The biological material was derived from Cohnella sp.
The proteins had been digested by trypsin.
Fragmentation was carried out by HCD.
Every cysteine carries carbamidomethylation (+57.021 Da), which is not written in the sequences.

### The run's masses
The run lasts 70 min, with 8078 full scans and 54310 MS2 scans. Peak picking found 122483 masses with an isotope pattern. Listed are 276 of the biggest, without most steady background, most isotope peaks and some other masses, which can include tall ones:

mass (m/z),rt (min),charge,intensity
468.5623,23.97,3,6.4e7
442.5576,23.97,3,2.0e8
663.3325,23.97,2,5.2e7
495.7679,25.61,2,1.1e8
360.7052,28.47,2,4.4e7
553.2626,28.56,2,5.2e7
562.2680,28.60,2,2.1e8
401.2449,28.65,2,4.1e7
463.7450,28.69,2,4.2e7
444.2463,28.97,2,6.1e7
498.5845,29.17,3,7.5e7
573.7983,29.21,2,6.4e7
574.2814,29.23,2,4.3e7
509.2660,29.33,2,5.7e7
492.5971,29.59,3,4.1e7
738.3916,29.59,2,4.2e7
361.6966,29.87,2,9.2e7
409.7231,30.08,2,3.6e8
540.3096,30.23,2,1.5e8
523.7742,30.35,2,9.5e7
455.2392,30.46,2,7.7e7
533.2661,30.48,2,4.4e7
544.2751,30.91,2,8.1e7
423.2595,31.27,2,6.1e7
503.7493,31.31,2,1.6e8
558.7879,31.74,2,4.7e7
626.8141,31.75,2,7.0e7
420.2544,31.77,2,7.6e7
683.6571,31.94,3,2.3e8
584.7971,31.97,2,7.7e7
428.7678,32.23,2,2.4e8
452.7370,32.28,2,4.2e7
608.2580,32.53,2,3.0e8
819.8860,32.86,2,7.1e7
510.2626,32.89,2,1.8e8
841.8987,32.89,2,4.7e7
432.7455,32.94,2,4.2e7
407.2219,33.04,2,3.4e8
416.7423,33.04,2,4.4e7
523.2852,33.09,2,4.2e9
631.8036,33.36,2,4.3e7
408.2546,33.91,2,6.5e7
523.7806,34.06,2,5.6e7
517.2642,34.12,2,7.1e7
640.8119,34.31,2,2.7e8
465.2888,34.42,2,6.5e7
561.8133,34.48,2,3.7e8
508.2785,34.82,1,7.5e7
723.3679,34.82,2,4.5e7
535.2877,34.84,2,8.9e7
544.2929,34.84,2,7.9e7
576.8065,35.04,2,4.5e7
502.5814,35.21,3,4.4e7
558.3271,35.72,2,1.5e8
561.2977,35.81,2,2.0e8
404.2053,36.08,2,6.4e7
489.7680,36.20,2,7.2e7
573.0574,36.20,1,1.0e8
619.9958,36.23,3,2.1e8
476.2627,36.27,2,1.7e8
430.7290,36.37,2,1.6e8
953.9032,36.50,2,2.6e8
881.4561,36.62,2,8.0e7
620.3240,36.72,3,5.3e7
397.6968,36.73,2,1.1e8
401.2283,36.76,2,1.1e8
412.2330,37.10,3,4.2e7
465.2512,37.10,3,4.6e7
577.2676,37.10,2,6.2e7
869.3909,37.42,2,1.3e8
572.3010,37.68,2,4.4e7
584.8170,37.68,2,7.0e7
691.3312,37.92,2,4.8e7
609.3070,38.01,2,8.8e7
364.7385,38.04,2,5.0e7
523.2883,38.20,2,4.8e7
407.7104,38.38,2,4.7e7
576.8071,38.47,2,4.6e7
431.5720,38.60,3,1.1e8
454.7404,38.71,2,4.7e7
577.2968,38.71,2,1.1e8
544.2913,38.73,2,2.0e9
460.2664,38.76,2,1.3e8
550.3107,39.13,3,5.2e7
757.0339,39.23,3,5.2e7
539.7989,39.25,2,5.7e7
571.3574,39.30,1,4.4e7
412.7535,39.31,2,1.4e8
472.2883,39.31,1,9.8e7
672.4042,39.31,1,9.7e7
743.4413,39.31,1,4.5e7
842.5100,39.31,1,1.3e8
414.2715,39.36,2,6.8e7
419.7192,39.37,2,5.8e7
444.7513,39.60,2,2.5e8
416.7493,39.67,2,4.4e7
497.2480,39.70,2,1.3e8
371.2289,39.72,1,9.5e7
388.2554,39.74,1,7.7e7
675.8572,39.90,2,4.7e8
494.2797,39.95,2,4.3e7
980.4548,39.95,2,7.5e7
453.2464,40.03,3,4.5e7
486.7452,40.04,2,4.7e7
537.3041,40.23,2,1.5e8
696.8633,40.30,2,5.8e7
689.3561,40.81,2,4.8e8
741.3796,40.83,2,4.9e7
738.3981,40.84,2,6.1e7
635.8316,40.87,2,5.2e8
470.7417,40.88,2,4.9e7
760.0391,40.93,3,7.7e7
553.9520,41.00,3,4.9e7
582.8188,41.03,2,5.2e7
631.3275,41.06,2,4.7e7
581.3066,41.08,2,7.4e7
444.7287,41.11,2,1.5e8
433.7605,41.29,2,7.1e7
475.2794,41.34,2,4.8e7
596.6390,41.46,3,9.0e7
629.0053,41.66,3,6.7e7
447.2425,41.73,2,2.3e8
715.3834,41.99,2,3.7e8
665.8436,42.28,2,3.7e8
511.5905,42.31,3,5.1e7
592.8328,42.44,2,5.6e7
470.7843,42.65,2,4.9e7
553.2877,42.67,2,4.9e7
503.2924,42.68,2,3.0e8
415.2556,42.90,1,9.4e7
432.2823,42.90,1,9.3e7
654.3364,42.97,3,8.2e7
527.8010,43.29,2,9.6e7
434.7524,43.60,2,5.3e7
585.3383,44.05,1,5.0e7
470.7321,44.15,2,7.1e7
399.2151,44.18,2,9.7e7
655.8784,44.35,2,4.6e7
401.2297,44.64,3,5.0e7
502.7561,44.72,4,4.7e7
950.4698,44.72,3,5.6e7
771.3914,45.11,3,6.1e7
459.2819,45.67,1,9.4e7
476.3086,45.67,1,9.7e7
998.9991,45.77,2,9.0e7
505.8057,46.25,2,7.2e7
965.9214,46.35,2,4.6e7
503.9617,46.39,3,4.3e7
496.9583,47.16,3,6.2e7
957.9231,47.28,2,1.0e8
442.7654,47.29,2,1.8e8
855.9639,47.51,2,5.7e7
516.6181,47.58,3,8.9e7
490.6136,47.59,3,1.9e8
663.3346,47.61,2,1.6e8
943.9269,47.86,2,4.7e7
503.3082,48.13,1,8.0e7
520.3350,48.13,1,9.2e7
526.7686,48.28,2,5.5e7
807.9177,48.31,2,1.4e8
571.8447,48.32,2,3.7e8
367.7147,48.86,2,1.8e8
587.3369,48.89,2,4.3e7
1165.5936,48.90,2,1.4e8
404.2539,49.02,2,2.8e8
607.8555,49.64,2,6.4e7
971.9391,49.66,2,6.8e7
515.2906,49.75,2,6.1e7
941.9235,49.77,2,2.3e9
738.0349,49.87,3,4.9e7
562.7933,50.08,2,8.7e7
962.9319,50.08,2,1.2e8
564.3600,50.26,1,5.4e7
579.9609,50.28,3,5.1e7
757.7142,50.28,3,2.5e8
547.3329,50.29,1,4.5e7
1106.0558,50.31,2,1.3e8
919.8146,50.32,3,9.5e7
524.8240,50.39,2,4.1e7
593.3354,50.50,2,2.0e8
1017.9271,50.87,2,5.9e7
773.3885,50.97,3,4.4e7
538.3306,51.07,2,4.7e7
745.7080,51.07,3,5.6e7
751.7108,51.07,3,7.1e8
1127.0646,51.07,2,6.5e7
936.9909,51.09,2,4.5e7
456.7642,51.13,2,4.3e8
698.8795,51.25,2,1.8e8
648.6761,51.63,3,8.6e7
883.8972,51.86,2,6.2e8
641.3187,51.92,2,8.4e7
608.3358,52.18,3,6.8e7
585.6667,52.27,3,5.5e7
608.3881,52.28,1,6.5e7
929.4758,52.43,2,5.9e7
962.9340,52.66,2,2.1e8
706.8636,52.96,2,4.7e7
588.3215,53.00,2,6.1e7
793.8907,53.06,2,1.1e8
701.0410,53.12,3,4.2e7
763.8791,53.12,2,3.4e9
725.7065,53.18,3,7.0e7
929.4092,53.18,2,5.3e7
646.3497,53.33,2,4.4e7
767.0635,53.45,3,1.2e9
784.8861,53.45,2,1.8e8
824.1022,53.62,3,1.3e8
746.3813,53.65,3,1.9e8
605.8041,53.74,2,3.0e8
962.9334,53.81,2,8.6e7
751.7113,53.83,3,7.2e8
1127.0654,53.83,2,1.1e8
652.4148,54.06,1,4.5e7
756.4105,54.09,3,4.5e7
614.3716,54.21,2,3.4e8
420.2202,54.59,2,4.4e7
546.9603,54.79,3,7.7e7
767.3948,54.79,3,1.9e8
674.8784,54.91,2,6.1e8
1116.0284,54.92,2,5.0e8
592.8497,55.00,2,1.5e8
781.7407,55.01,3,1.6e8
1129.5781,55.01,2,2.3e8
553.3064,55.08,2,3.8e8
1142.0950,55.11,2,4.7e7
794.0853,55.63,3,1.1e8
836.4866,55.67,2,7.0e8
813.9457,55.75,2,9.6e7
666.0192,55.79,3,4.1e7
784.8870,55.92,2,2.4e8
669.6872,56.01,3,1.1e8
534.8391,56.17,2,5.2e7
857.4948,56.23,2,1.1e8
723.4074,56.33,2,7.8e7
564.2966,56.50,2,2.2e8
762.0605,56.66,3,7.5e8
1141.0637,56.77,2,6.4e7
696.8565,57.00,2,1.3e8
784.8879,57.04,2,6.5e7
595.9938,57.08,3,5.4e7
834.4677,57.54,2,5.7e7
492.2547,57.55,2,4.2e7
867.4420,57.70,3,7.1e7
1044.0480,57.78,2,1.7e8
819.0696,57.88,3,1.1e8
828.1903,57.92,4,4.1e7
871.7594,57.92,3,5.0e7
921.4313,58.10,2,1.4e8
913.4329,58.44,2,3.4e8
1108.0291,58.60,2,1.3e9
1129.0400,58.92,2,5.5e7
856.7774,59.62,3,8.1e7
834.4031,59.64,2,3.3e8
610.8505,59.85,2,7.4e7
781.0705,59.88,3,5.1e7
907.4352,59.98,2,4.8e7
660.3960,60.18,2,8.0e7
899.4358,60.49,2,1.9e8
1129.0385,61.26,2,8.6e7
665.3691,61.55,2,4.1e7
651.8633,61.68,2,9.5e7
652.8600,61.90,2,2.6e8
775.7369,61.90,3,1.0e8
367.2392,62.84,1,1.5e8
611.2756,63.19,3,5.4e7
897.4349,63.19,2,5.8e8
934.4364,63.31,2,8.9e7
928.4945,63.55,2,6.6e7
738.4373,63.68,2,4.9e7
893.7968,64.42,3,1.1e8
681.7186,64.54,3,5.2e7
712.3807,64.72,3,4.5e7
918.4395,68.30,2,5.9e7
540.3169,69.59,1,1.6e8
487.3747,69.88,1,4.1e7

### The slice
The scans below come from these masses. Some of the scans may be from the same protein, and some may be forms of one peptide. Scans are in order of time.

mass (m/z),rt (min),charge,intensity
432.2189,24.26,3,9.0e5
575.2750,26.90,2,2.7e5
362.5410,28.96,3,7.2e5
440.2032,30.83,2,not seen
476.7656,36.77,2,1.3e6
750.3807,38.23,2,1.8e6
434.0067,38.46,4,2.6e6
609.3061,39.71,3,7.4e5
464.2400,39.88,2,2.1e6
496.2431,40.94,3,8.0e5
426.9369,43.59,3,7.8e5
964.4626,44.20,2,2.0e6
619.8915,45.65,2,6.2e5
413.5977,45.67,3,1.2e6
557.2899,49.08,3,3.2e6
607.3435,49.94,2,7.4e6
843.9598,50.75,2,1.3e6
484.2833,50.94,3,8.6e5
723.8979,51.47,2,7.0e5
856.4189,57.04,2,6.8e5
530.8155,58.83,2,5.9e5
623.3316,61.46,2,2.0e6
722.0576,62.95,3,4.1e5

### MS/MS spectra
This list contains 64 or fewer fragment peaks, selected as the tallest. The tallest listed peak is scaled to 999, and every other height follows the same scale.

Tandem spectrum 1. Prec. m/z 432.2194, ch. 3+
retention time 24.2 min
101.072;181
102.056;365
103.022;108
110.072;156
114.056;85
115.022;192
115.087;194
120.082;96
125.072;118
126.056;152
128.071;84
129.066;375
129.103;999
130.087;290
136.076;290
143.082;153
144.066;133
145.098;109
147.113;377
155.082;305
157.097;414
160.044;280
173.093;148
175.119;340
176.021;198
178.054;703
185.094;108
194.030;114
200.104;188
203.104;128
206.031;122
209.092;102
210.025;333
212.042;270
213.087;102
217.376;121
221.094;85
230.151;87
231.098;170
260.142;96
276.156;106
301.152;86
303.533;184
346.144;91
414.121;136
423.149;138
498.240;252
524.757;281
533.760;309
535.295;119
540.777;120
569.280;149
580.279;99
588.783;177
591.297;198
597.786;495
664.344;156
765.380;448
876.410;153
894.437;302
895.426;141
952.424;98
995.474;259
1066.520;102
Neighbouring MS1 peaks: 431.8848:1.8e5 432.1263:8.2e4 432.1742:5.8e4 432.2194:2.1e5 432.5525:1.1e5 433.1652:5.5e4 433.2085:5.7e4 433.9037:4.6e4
Candidates: not identified

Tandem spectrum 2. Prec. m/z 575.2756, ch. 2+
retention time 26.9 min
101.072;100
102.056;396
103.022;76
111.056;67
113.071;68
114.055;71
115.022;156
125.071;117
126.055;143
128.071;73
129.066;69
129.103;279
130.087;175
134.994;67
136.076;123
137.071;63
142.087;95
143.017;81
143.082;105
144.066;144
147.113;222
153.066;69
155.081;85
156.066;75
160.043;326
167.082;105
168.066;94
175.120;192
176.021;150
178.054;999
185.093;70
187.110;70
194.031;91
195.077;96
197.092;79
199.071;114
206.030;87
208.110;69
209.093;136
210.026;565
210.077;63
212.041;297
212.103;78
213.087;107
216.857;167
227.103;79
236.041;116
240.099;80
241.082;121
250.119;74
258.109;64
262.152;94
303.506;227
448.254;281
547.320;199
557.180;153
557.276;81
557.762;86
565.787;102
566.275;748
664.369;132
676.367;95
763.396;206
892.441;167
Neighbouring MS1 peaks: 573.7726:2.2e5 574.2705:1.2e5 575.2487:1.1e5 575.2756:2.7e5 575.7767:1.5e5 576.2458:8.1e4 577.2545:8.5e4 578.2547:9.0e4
Candidates: {"QEESEVSVSR": "99%"}
Fragment matches: p-18^2 at 566.28; imm(E) at 102.06; y4 at 448.25; y7 at 763.40; y5 at 547.32; y1 at 175.12; y8 at 892.44; b2-17 at 241.08; a1 at 101.07; y6 at 676.37; y2 at 262.15; b2-18 at 240.10; b2 at 258.11

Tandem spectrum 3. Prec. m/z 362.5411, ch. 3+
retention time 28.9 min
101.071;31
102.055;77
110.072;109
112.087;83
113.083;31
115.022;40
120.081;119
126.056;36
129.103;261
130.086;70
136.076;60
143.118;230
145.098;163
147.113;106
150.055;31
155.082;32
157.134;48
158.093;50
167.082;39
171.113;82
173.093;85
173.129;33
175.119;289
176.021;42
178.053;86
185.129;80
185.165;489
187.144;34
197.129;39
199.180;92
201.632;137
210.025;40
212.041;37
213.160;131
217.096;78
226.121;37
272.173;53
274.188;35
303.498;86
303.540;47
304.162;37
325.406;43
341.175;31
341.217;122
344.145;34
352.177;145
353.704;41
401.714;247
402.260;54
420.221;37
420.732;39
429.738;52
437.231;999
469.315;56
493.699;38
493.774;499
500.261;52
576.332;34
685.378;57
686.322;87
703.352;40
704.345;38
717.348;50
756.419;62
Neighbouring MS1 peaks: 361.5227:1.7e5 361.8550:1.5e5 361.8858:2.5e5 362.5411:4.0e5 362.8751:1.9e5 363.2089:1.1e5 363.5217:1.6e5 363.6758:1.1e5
Candidates: {"VLAVGEDARR": "99%"}
Fragment matches: y8^2 at 437.23; y9^2 at 493.77; a2 at 185.17; y1 at 175.12; y7^2 at 401.71; int AV-28 at 143.12; y6^2 at 352.18; y3^2 at 201.63; b2 at 213.16; int LAVG at 341.22; y6-17 at 686.32; imm(R-17) at 112.09; int AV at 171.11; int LA at 185.13; imm(E) at 102.06; y3 at 402.26; y4-17 at 500.26; y1-17 at 158.09; int LA-28 at 157.13; y6 at 703.35

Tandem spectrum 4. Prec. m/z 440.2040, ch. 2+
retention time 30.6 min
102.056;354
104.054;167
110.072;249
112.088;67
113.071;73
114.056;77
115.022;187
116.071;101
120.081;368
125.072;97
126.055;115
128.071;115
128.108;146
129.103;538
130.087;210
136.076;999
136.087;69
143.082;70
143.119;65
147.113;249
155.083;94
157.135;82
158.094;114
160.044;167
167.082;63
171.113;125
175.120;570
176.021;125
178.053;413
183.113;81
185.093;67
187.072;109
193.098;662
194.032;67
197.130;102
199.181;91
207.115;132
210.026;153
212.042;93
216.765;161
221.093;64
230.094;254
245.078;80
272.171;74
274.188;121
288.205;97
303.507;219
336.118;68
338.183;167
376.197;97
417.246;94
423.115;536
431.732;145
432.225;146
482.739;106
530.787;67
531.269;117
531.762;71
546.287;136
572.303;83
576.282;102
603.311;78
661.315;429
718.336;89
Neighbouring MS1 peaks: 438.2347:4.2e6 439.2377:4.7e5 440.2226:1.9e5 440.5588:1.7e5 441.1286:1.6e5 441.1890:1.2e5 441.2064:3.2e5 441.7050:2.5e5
Candidates: no peptide assigned

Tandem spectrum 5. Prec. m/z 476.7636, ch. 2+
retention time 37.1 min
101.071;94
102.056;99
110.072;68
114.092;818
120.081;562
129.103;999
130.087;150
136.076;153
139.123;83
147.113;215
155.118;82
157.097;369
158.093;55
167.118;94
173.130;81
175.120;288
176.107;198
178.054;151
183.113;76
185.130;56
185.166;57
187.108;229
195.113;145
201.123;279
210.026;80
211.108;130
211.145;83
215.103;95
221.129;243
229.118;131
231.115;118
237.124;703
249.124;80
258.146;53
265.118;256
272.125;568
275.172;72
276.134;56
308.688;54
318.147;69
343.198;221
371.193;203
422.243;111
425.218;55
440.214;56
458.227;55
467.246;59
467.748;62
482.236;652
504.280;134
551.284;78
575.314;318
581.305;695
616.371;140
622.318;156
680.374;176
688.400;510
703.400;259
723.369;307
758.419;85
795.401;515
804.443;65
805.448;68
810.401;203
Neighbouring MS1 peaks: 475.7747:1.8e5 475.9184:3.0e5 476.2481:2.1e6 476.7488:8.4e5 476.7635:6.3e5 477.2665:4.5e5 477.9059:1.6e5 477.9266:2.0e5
Candidates: {"TYLATVER": "70%"}
Fragment matches: a2 at 237.12; y6 at 688.40; y5 at 575.31; y1 at 175.12; b2 at 265.12; imm(Y) at 136.08; y4 at 504.28; imm(E) at 102.06; p-18^2 at 467.75; y1-17 at 158.09

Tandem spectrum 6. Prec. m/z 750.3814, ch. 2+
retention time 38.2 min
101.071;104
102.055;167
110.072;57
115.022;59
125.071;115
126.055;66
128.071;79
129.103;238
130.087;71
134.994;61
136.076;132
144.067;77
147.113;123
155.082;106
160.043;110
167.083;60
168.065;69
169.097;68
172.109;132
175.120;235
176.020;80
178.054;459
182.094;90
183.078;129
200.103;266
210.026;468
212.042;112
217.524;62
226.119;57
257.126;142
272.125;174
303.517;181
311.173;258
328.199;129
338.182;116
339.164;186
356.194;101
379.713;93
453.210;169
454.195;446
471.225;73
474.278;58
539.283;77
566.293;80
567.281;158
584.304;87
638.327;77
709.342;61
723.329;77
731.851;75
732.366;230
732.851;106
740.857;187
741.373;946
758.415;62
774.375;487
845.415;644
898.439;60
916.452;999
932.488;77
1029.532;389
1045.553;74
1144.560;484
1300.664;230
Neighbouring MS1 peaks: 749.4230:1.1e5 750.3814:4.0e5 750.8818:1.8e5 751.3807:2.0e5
Candidates: {"QAGVDIAAGNEAVER": "99%"}
Fragment matches: y9 at 916.45; p-18^2 at 741.37; y8 at 845.42; y7 at 774.38; y11 at 1144.56; b5-17 at 454.20; y10 at 1029.53; b2 at 200.10; y1 at 175.12; y13 at 1300.66; b4-17 at 339.16; int GVD at 272.13; b5-18 at 453.21; imm(E) at 102.06; b6-17 at 567.28; b3 at 257.13; a2 at 172.11; a4 at 328.20; b2-17 at 183.08; b4-18 at 338.18; a1 at 101.07; b4 at 356.19; b2-18 at 182.09; b6 at 584.30; b6-18 at 566.29; b7-17 at 638.33; b5 at 471.23; b8-17 at 709.34; y9-18 at 898.44

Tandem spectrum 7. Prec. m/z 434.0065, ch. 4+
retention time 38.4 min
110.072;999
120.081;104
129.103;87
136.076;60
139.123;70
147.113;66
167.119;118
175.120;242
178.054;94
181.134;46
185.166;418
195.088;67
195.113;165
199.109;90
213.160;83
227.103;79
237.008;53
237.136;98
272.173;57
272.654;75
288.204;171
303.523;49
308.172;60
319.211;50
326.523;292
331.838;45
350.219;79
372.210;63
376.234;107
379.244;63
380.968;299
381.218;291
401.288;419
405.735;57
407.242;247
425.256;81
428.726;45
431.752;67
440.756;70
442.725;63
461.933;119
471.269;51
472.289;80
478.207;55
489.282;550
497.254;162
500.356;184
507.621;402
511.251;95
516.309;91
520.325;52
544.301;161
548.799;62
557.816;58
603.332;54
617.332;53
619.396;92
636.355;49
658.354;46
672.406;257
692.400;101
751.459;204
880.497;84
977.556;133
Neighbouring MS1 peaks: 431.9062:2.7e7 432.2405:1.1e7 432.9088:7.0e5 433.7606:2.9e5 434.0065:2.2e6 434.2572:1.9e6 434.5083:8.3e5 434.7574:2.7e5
Candidates: {"LVHGLVHPEGGHVLVR[+14.0157]": "35%"}
Fragment matches: imm(H) at 110.07; y9^2 at 489.28; y3 at 401.29; a2 at 185.17; y14^3 at 507.62; y14^4 at 380.97; y9^3 at 326.52; y14^4 M+1 at 381.22; b4 at 407.24; y7 at 751.46; y4 at 500.36; y2 at 288.20; y9 at 977.56; y13^3 at 461.93; y7^2 at 376.23; y13^2 at 692.40; int VH at 237.14; b6 at 619.40; int PE-28 at 199.11; y8 at 880.50; b2 at 213.16; b3 at 350.22; int PE at 227.10; y8^2 at 440.76; y8-18^2 at 431.75; int HG at 195.09; y10^3 at 372.21; a4 at 379.24; b11^2 at 548.80; int HGL at 308.17; y10^2 at 557.82; y15^4 at 405.74; int PEGGH at 478.21; b12^2 at 617.33; b5 at 520.33; y5^2 at 319.21

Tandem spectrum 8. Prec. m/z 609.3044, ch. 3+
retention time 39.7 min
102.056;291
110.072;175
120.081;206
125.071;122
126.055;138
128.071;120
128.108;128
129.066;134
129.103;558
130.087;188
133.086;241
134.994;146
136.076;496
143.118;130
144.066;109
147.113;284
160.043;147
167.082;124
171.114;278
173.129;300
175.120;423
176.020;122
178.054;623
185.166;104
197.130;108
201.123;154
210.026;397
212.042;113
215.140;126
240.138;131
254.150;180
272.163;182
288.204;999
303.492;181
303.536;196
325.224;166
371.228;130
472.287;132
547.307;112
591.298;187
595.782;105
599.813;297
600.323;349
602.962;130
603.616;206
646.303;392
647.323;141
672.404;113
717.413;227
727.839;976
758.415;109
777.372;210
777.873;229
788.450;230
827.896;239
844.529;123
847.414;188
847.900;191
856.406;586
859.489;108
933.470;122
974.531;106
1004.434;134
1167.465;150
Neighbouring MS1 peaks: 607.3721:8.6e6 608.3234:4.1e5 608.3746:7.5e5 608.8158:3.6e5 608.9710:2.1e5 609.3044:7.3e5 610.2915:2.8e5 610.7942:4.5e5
Candidates: {"IGTVYTGGRQEEMDIR as its M+1 isotope": "99%"}
Fragment matches: y2 at 288.20; y12^2 at 727.84; y15^2 at 856.41; imm(Y) at 136.08; y1 at 175.12; y11^2 at 646.30; imm(E) at 102.06; b2 at 171.11; y14^2 at 827.90; y13^2 M+1 at 777.87; y13^2 at 777.37; y15-17^2 at 847.90; b3 at 272.16; b3-18 at 254.15; a2 at 143.12; b4 at 371.23; p-18^3 at 602.96; y10^2 at 595.78

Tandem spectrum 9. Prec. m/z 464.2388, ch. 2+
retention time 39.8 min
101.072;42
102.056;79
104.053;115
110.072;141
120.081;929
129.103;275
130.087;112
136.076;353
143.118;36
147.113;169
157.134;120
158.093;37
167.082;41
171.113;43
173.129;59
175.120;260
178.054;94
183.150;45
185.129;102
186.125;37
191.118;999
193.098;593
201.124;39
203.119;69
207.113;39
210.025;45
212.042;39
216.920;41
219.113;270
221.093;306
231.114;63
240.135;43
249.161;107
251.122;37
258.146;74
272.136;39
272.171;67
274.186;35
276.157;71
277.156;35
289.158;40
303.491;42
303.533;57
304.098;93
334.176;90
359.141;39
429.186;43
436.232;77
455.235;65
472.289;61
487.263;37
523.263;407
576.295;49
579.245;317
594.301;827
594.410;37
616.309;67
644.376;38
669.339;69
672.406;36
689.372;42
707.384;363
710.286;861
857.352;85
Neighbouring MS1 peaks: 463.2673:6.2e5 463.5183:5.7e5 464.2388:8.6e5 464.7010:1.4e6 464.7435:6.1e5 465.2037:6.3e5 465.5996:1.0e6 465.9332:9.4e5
Candidates: {"GYIASFNR": "99%"}
Fragment matches: imm(F) at 120.08; y5 at 594.30; a2 at 193.10; y4 at 523.26; y6 at 707.38; imm(Y) at 136.08; b2 at 221.09; y1 at 175.12; int IA-28 at 157.13; int YI-28 at 249.16; int IA at 185.13; b3 at 334.18; y3 at 436.23; p-18^2 at 455.24; y5-18 at 576.30; y6-18 at 689.37; y2-17 at 272.14; y1-17 at 158.09; int YI at 277.16

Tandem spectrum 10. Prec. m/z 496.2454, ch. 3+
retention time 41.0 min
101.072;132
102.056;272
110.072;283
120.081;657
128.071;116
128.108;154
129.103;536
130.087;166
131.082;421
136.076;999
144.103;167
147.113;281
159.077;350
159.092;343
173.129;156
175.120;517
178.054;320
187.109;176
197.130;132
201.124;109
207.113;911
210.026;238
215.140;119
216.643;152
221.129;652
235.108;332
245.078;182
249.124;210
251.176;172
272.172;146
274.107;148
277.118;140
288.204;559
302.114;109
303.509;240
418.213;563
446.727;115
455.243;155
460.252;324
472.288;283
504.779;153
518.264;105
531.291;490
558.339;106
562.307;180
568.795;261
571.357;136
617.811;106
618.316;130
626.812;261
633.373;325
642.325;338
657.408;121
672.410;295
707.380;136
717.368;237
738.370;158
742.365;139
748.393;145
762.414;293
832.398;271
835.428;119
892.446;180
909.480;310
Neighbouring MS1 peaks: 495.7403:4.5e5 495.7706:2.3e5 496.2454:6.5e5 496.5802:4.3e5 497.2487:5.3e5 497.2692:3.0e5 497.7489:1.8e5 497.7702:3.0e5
Candidates: {"AYEDVFEATGTKR": "90%"}
Fragment matches: imm(Y) at 136.08; a2 at 207.11; imm(F) at 120.08; y11^3 at 418.21; y1 at 175.12; b2 at 235.11; y6 at 633.37; y8 at 909.48; y7 at 762.41; imm(E) at 102.06; y11^2 at 626.81; y8-17 at 892.45; y8^2 at 455.24; y9^2 at 504.78; y11-18^2 M+1 at 618.32; y8-17^2 at 446.73; y11-18^2 at 617.81

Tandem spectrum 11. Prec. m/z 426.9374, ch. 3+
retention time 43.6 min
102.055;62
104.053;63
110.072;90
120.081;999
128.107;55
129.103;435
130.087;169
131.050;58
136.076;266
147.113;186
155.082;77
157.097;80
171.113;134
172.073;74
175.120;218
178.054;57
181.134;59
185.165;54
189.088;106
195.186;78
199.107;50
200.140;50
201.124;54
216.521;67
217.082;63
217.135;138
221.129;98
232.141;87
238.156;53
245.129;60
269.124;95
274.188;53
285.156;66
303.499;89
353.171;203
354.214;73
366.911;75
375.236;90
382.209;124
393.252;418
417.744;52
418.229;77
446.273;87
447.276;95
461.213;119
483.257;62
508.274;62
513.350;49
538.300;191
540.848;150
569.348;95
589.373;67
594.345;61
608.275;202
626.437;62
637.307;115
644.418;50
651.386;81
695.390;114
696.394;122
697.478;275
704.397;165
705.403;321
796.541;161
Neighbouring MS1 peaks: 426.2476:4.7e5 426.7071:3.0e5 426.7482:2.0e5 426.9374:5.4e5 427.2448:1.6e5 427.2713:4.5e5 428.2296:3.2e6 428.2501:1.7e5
Candidates: {"TPGNIVAIRPLK": "99%"}
Fragment matches: y1-18 at 129.10; y11^3 at 393.25; y6 at 697.48; y1 at 147.11; y1-17 at 130.09; y7 at 796.54; y10^2 at 540.85; a2 at 171.11; y11^2 at 589.37; b5 at 483.26; y5 at 626.44; b2 at 199.11; y4 at 513.35

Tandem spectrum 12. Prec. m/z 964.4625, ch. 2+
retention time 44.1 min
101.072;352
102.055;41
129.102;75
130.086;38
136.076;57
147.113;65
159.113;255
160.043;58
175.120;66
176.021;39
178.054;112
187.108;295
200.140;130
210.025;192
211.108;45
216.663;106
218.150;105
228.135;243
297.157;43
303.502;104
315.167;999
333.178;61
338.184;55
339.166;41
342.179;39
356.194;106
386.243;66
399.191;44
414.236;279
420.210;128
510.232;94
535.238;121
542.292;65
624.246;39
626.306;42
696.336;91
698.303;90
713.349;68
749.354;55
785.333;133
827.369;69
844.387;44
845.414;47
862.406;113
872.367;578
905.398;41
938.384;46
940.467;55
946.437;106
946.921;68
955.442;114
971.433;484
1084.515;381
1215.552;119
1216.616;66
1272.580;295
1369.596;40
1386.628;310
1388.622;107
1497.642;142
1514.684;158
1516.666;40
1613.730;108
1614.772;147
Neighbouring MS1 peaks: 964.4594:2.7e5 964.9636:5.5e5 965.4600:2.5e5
Candidates: {"KADVQQ[+0.9840]ADGGGEAGDGKPAR": "40%"}
Fragment matches: b3 at 315.17; b10 at 971.43; imm(Q) at 101.07; y15 at 1386.63; b4 at 414.24; y16 at 1514.68; y16-17 at 1497.64; b2 at 200.14; p-18^2 at 955.44; y17 at 1613.73; a4 at 386.24; y1 at 175.12; b5 at 542.29; b3-18 at 297.16; imm(E) at 102.06; y15-17 at 1369.60

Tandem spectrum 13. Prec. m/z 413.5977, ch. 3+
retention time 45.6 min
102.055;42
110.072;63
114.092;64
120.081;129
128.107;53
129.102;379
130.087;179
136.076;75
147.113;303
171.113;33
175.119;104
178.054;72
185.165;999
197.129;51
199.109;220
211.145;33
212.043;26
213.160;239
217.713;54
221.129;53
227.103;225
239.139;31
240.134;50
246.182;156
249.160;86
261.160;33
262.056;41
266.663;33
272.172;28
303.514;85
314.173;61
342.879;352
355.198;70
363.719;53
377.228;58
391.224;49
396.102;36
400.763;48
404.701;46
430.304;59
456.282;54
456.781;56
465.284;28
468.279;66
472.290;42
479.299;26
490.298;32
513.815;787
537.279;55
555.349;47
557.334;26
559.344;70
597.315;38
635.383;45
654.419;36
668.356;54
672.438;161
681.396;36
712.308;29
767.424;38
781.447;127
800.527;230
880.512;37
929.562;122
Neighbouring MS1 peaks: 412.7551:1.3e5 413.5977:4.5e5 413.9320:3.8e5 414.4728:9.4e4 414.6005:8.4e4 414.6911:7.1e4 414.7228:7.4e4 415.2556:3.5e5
Candidates: {"LVPEKIEAIVK": "99%"}
Fragment matches: a2 at 185.17; y9^2 at 513.82; y1-18 at 129.10; y9^3 at 342.88; y1 at 147.11; b2 at 213.16; y7 at 800.53; int PE at 227.10; int PE-28 at 199.11; y1-17 at 130.09; y6 at 672.44; y2 at 246.18; y8 at 929.56; int PEK at 355.20; y5 at 559.34; int PEKI at 468.28; int IEA at 314.17; y4 at 430.30; y8-17^2 at 456.78; y8-18^2 at 456.28; int VP at 197.13; y7^2 at 400.76; imm(E) at 102.06; b8 at 880.51; y6-18 at 654.42; y8^2 at 465.28

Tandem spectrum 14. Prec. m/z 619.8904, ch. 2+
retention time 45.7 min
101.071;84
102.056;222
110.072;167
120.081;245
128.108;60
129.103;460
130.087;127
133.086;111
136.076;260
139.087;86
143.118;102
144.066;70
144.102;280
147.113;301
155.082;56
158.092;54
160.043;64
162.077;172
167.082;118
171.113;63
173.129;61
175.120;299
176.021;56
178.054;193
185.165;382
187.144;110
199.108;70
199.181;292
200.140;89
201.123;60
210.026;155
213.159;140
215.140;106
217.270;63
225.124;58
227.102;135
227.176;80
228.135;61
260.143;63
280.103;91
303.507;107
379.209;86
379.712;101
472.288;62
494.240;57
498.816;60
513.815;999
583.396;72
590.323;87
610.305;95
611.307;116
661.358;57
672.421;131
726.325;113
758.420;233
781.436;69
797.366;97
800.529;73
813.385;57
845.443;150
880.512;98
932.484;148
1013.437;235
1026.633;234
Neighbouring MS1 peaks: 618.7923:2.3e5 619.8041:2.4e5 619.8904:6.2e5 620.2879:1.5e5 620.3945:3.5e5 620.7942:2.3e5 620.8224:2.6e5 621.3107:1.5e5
Same neutral mass as scan 13, at another charge and at about the same time. The peaks in common include that scan's b2, b8, y1, y6, y7 and y9^2.
Candidates: {"LVPEKIEAIVK": "98%"}
Fragment matches: y9^2 at 513.82; y1-18 at 129.10; a2 at 185.17; y1 at 147.11; y9 at 1026.63; imm(E) at 102.06; b2 at 213.16; y6 at 672.42; y1-17 at 130.09; b8 at 880.51; y7 at 800.53

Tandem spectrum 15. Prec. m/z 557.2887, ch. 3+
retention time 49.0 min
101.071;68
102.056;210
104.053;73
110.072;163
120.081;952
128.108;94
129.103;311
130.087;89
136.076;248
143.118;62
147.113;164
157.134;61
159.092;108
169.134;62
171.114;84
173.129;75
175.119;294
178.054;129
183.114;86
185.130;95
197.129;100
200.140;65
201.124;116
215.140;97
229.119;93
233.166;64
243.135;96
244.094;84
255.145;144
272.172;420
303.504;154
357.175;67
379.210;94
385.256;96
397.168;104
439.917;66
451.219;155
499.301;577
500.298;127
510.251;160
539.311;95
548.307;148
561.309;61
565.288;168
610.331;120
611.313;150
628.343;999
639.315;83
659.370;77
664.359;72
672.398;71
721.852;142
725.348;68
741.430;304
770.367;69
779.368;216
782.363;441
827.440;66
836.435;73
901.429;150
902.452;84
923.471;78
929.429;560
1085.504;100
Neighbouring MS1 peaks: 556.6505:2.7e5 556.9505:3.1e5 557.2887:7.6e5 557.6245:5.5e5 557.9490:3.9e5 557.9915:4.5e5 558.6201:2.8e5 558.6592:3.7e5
Candidates: {"GMAHITGGGFIENIPR": "99%"}
Fragment matches: y5 at 628.34; imm(F) at 120.08; y4 at 499.30; b10 at 929.43; b9 at 782.36; y2 at 272.17; y6 at 741.43; y1 at 175.12; imm(E) at 102.06; imm(H) at 110.07; b5 at 510.25; y5-17 at 611.31; y2-17 at 255.15; y5-18 at 610.33; b4 at 397.17; int IT-18 at 197.13; int IT at 215.14; int IE at 243.14; y3 at 385.26; int EN at 244.09; imm(M) at 104.05; b8 at 725.35; int IEN at 357.18

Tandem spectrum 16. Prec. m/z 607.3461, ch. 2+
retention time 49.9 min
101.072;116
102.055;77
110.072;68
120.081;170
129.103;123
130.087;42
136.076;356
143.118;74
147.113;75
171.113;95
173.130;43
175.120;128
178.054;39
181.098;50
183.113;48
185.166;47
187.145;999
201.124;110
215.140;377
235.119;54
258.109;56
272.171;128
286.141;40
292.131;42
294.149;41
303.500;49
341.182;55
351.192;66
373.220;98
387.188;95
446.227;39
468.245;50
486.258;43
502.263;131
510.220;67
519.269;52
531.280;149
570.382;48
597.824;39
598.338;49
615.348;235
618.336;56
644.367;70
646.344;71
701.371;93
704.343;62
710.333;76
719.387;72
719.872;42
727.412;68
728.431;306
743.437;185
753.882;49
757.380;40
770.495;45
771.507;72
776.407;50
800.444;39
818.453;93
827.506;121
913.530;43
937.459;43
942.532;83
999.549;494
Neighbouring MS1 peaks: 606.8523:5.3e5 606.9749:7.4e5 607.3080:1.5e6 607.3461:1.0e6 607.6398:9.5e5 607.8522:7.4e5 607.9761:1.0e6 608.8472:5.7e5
Candidates: {"TLGDVLIEPTR": "99%"}
Fragment matches: a2 at 187.15; y9 at 999.55; b2 at 215.14; y6 at 728.43; y5 at 615.35; y4 at 502.26; y1 at 175.12; y7 at 827.51; y3 at 373.22; int LG at 171.11; b4 at 387.19; y8 at 942.53; imm(E) at 102.06; int LG-28 at 143.12; b5-18 at 468.25; p-18^2 at 598.34; b5 at 486.26; int LGD at 286.14

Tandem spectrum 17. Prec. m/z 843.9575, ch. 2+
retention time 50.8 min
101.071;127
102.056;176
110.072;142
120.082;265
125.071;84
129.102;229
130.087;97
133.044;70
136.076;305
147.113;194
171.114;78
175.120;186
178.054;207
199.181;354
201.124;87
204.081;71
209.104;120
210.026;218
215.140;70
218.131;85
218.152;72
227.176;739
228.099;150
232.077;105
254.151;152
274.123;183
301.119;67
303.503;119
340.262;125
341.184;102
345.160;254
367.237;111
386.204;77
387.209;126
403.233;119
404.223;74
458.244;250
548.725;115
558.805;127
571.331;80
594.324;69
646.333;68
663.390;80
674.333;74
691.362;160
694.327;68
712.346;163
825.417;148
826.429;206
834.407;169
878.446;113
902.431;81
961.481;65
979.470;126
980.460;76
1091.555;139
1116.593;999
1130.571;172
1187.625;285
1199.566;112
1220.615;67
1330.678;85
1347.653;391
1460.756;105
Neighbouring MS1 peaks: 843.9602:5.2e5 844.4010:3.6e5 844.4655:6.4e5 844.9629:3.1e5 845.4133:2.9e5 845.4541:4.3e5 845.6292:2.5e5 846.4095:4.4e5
Candidates: {"ILICAPTNITSVEQK": "90%"}
Fragment matches: y10 at 1116.59; b2 at 227.18; y12 at 1347.65; a2 at 199.18; y11 at 1187.63; int ICA at 345.16; int LICA at 458.24; y1-18 at 129.10; y1 at 147.11; imm(E) at 102.06; y6 at 691.36; imm(Q) at 101.07; y10^2 at 558.81; int LIC at 387.21; b3 at 340.26; y13 at 1460.76; y1-17 at 130.09; b5 at 571.33; y3-18 at 386.20; y12^2 at 674.33; imm(C(cam)) at 133.04; y11^2 at 594.32

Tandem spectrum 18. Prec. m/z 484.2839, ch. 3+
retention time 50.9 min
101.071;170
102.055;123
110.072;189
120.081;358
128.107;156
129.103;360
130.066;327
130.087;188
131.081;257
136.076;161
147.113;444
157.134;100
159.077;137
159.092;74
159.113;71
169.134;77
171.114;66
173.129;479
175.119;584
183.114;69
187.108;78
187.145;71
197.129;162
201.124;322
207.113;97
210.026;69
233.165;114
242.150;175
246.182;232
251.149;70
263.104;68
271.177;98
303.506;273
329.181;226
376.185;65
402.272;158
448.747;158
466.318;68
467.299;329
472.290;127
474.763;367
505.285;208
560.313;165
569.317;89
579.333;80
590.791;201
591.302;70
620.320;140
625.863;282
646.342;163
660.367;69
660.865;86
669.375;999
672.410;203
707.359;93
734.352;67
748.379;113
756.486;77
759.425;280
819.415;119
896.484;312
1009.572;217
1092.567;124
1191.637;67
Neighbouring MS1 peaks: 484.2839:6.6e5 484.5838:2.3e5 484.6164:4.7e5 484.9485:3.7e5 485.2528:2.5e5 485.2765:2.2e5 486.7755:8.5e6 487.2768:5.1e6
Candidates: {"ISLQLHIEDGVVK": "99%"}
Fragment matches: y12^2 at 669.38; y3^2 at 173.13; y1 at 147.11; y1-18 at 129.10; b2 at 201.12; y8 at 896.48; y11^2 at 625.86; y7 at 759.43; y2 at 246.18; int SLQ at 329.18; y9 at 1009.57; y9^2 at 505.29; imm(H) at 110.07; y1-17 at 130.09; int LQ at 242.15; imm(Q) at 101.07; y10-18^2 at 560.31; y6 at 646.34; y4 at 402.27; y8^2 at 448.75; imm(E) at 102.06; y10^2 at 569.32; y12-17^2 at 660.87; int LH at 251.15; y12-18^2 at 660.37; b2-18 at 183.11

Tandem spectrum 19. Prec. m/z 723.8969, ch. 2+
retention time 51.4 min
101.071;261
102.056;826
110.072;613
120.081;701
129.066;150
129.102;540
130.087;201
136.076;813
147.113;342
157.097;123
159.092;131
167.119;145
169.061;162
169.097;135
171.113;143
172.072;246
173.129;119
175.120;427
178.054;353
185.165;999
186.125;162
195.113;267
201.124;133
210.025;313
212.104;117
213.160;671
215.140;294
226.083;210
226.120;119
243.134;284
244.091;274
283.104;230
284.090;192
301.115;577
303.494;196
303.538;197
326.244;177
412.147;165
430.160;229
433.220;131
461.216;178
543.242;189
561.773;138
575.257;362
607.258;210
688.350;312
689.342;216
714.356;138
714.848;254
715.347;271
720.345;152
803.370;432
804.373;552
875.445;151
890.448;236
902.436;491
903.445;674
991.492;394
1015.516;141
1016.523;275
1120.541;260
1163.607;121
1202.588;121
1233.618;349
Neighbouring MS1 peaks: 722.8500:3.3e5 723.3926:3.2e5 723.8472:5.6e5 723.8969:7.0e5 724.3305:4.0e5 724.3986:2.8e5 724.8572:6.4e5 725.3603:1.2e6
Candidates: {"VILETGLLSDEEK as its M+1 isotope": "99%"}
Fragment matches: a2 at 185.17; imm(E) at 102.06; b2 at 213.16; y1-18 at 129.10; y9 at 991.49; y11 at 1233.62; y1 at 147.11; y10 at 1120.54; y8 at 890.45; y5 at 607.26; y1-17 at 130.09; b3 at 326.24; y6 at 720.35

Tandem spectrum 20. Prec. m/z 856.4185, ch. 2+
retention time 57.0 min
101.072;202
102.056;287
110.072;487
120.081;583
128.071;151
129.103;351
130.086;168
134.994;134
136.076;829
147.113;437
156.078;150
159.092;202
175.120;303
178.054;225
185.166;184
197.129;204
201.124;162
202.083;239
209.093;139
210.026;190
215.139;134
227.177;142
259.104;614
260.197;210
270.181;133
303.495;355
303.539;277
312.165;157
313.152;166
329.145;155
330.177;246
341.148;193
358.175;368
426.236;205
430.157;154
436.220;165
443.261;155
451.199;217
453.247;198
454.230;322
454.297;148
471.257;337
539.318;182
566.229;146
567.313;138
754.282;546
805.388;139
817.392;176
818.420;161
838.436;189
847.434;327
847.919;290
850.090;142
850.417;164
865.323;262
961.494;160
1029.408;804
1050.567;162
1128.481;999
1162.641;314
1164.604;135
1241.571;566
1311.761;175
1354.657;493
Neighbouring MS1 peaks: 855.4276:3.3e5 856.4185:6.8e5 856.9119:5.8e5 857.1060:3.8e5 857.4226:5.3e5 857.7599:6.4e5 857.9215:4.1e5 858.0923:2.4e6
Candidates: {"SNGVLIVFQGMDCSGK": "99%"}
Fragment matches: y10 at 1128.48; y9 at 1029.41; b3 at 259.10; imm(F) at 120.08; y11 at 1241.57; y7 at 754.28; y12 at 1354.66; y1 at 147.11; b4 at 358.18; y1-18 at 129.10; b5 at 471.26; b5-17 at 454.23; y8-17 at 865.32; a4 at 330.18; b2 at 202.08; y4 at 451.20; imm(Q) at 101.07; b5-18 at 453.25; b4-17 at 341.15; y1-17 at 130.09; a5 at 443.26; y5 at 566.23; int LI at 227.18; b6-17 at 567.31; int GVL at 270.18

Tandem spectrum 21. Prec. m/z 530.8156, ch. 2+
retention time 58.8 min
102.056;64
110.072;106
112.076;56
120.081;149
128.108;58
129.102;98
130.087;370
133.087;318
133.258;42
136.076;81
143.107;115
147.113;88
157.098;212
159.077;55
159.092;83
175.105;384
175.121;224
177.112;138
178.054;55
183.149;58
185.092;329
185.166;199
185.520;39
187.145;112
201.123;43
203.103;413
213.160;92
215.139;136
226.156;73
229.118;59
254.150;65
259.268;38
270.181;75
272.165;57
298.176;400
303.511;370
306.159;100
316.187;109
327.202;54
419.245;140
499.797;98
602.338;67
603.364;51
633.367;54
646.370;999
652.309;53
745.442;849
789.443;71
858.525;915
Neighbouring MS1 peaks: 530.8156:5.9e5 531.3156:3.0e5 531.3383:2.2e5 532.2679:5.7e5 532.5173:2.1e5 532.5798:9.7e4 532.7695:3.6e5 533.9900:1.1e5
Candidates: {"TTLVNLLMR": "99%"}
Fragment matches: y5 at 646.37; y7 at 858.53; y6 at 745.44; b2 at 203.10; b3-18 at 298.18; a2 at 175.11; b2-18 at 185.09; y1 at 175.12; int LV-28 at 185.17; y3 at 419.25; int TL at 215.14; int TL-28 at 187.15; b3 at 316.19; y2 at 306.16; int LV at 213.16; int LVN at 327.20

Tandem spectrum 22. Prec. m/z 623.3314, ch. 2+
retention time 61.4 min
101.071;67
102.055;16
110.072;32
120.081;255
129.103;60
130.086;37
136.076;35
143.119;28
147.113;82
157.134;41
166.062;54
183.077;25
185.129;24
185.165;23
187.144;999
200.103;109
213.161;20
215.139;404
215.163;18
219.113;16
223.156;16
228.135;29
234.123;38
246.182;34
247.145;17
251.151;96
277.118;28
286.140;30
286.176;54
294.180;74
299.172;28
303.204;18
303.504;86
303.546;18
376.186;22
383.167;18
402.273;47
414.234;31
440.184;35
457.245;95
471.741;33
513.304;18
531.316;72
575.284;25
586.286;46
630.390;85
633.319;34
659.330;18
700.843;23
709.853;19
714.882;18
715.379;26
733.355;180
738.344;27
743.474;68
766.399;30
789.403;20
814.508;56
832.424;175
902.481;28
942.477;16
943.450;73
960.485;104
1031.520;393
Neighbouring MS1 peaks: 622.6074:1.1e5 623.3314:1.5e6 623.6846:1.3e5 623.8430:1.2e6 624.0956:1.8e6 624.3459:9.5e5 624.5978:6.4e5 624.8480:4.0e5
Candidates: {"TLAQVFEYFK": "99%"}
Fragment matches: a2 at 187.14; b2 at 215.14; y8 at 1031.52; imm(F) at 120.08; y5 at 733.36; y6 at 832.42; int AQ at 200.10; y7 at 960.49; y3 at 457.25; y1 at 147.11; y2 at 294.18; y7-17 at 943.45; imm(Q) at 101.07; y1-18 at 129.10; b3 at 286.18; y4 at 586.29; int LA-28 at 157.13; y1-17 at 130.09; imm(Y) at 136.08; int FEY at 440.18; y7-18^2 at 471.74; b4 at 414.23; int QV at 228.14; int FE at 277.12; int AQV at 299.17; int LA at 185.13; int VFE at 376.19; b5 at 513.30; int VF at 247.15; imm(E) at 102.06; y7-18 at 942.48
Another precursor seems to contribute: IHPGNNVGIGKDDTLFALVEGVVK, charge 4, m/z 623.85; its peaks: y2 at 246.18; b2 at 251.15; y4 at 402.27; y5 at 531.32; b8 at 789.40; y8 at 814.51; b9 at 902.48

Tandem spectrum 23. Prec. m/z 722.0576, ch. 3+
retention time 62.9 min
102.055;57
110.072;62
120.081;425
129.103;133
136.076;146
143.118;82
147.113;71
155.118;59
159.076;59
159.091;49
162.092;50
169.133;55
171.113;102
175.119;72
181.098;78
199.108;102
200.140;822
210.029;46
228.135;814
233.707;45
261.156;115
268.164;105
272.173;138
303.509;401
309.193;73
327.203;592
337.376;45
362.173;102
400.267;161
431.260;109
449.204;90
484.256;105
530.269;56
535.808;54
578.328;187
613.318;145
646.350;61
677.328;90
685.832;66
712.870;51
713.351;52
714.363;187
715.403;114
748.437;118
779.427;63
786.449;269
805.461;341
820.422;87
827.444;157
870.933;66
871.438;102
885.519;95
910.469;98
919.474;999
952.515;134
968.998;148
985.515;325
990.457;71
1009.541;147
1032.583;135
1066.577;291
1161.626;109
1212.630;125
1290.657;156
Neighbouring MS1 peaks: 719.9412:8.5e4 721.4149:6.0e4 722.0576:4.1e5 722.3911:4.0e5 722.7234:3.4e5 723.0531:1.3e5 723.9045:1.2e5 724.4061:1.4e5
Candidates: {"TMRPEVLTGLGGFGGLFGLNK": "99%"}
Fragment matches: int GLG at 228.14; imm(F) at 120.08; y8 at 805.46; b9 at 985.52; y11 at 1066.58; y5 at 578.33; b6 at 714.36; b7 at 827.44; y10 at 1009.54; y9 at 952.52; y1-18 at 129.10; b12 at 1212.63; y7 at 748.44; y2 at 261.16; y4 at 431.26; b9-18^2 at 484.26; b8-18 at 910.47; y1 at 147.11; imm(E) at 102.06

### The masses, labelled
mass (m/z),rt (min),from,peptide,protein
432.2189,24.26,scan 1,unlabelled,-
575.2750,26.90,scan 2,QEESEVSVSR,xpt
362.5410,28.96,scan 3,VLAVGEDARR,mreB
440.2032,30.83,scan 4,unlabelled,-
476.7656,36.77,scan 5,TYLATVER (uncertain),"Pseudouridine synthase (A0ABT6TFG1), if the peptide is right"
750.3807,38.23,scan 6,QAGVDIAAGNEAVER,purM
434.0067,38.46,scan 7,LVHGLVHPEGGHVLVR[+14.0157] (only a guess),"fructokinase (A0ABT6TAR9), if the peptide is right"
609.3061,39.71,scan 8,IGTVYTGGRQEEMDIR as its M+1 isotope,mreB
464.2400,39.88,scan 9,GYIASFNR,Polyphosphate kinase-2-related domain-containing protein (A0ABT6TAI5)
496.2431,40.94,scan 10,AYEDVFEATGTKR,Polyphosphate kinase-2-related domain-containing protein (A0ABT6TAI5)
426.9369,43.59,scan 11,TPGNIVAIRPLK,a variant or close relative of mreB
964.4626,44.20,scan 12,KADVQQ[+0.9840]ADGGGEAGDGKPAR (only a guess),"Polyphosphate kinase-2-related domain-containing protein (A0ABT6TAI5), if the peptide is right"
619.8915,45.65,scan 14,LVPEKIEAIVK,purM
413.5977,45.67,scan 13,LVPEKIEAIVK,purM
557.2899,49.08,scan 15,GMAHITGGGFIENIPR,purM
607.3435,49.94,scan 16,TLGDVLIEPTR,a variant or close relative of purM
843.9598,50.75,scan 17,ILICAPTNITSVEQK,mreB
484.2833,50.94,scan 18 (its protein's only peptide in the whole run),ISLQLHIEDGVVK,SUF system NifU family Fe-S cluster assembly protein (A0ABT6TG24) (rests on one peptide)
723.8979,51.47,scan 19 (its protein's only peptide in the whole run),VILETGLLSDEEK as its M+1 isotope,deoC (rests on one peptide)
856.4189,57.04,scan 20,SNGVLIVFQGMDCSGK,Polyphosphate kinase-2-related domain-containing protein (A0ABT6TAI5)
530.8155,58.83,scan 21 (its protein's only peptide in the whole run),TTLVNLLMR,ATP-binding cassette subfamily B protein (A0A3D9KSI3) (rests on one peptide)
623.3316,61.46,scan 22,TLAQVFEYFK,fructokinase (A0ABT6TAR9)
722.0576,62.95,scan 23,TMRPEVLTGLGGFGGLFGLNK,purM

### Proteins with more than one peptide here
- Scans 3, 8, 11 and 17: 4 peptides of Cell shape-determining protein MreB (mreB, A0ABT6TVC8, Cohnella hashimotonis) or of its close relatives.
- Scans 6, 13, 14, 15, 16 and 23: 5 peptides of Phosphoribosylformylglycinamidine cyclo-ligase (purM, A0ABT6TQV0, Cohnella hashimotonis) or of its close relatives.
- Scans 9, 10 and 20: 3 peptides of Polyphosphate kinase-2-related domain-containing protein (KB449_02715, A0ABT6TAI5, Cohnella hashimotonis). These scans cover residues 55-70, 115-122 and 209-221 of its 528 residues. Scan 12 may belong here too.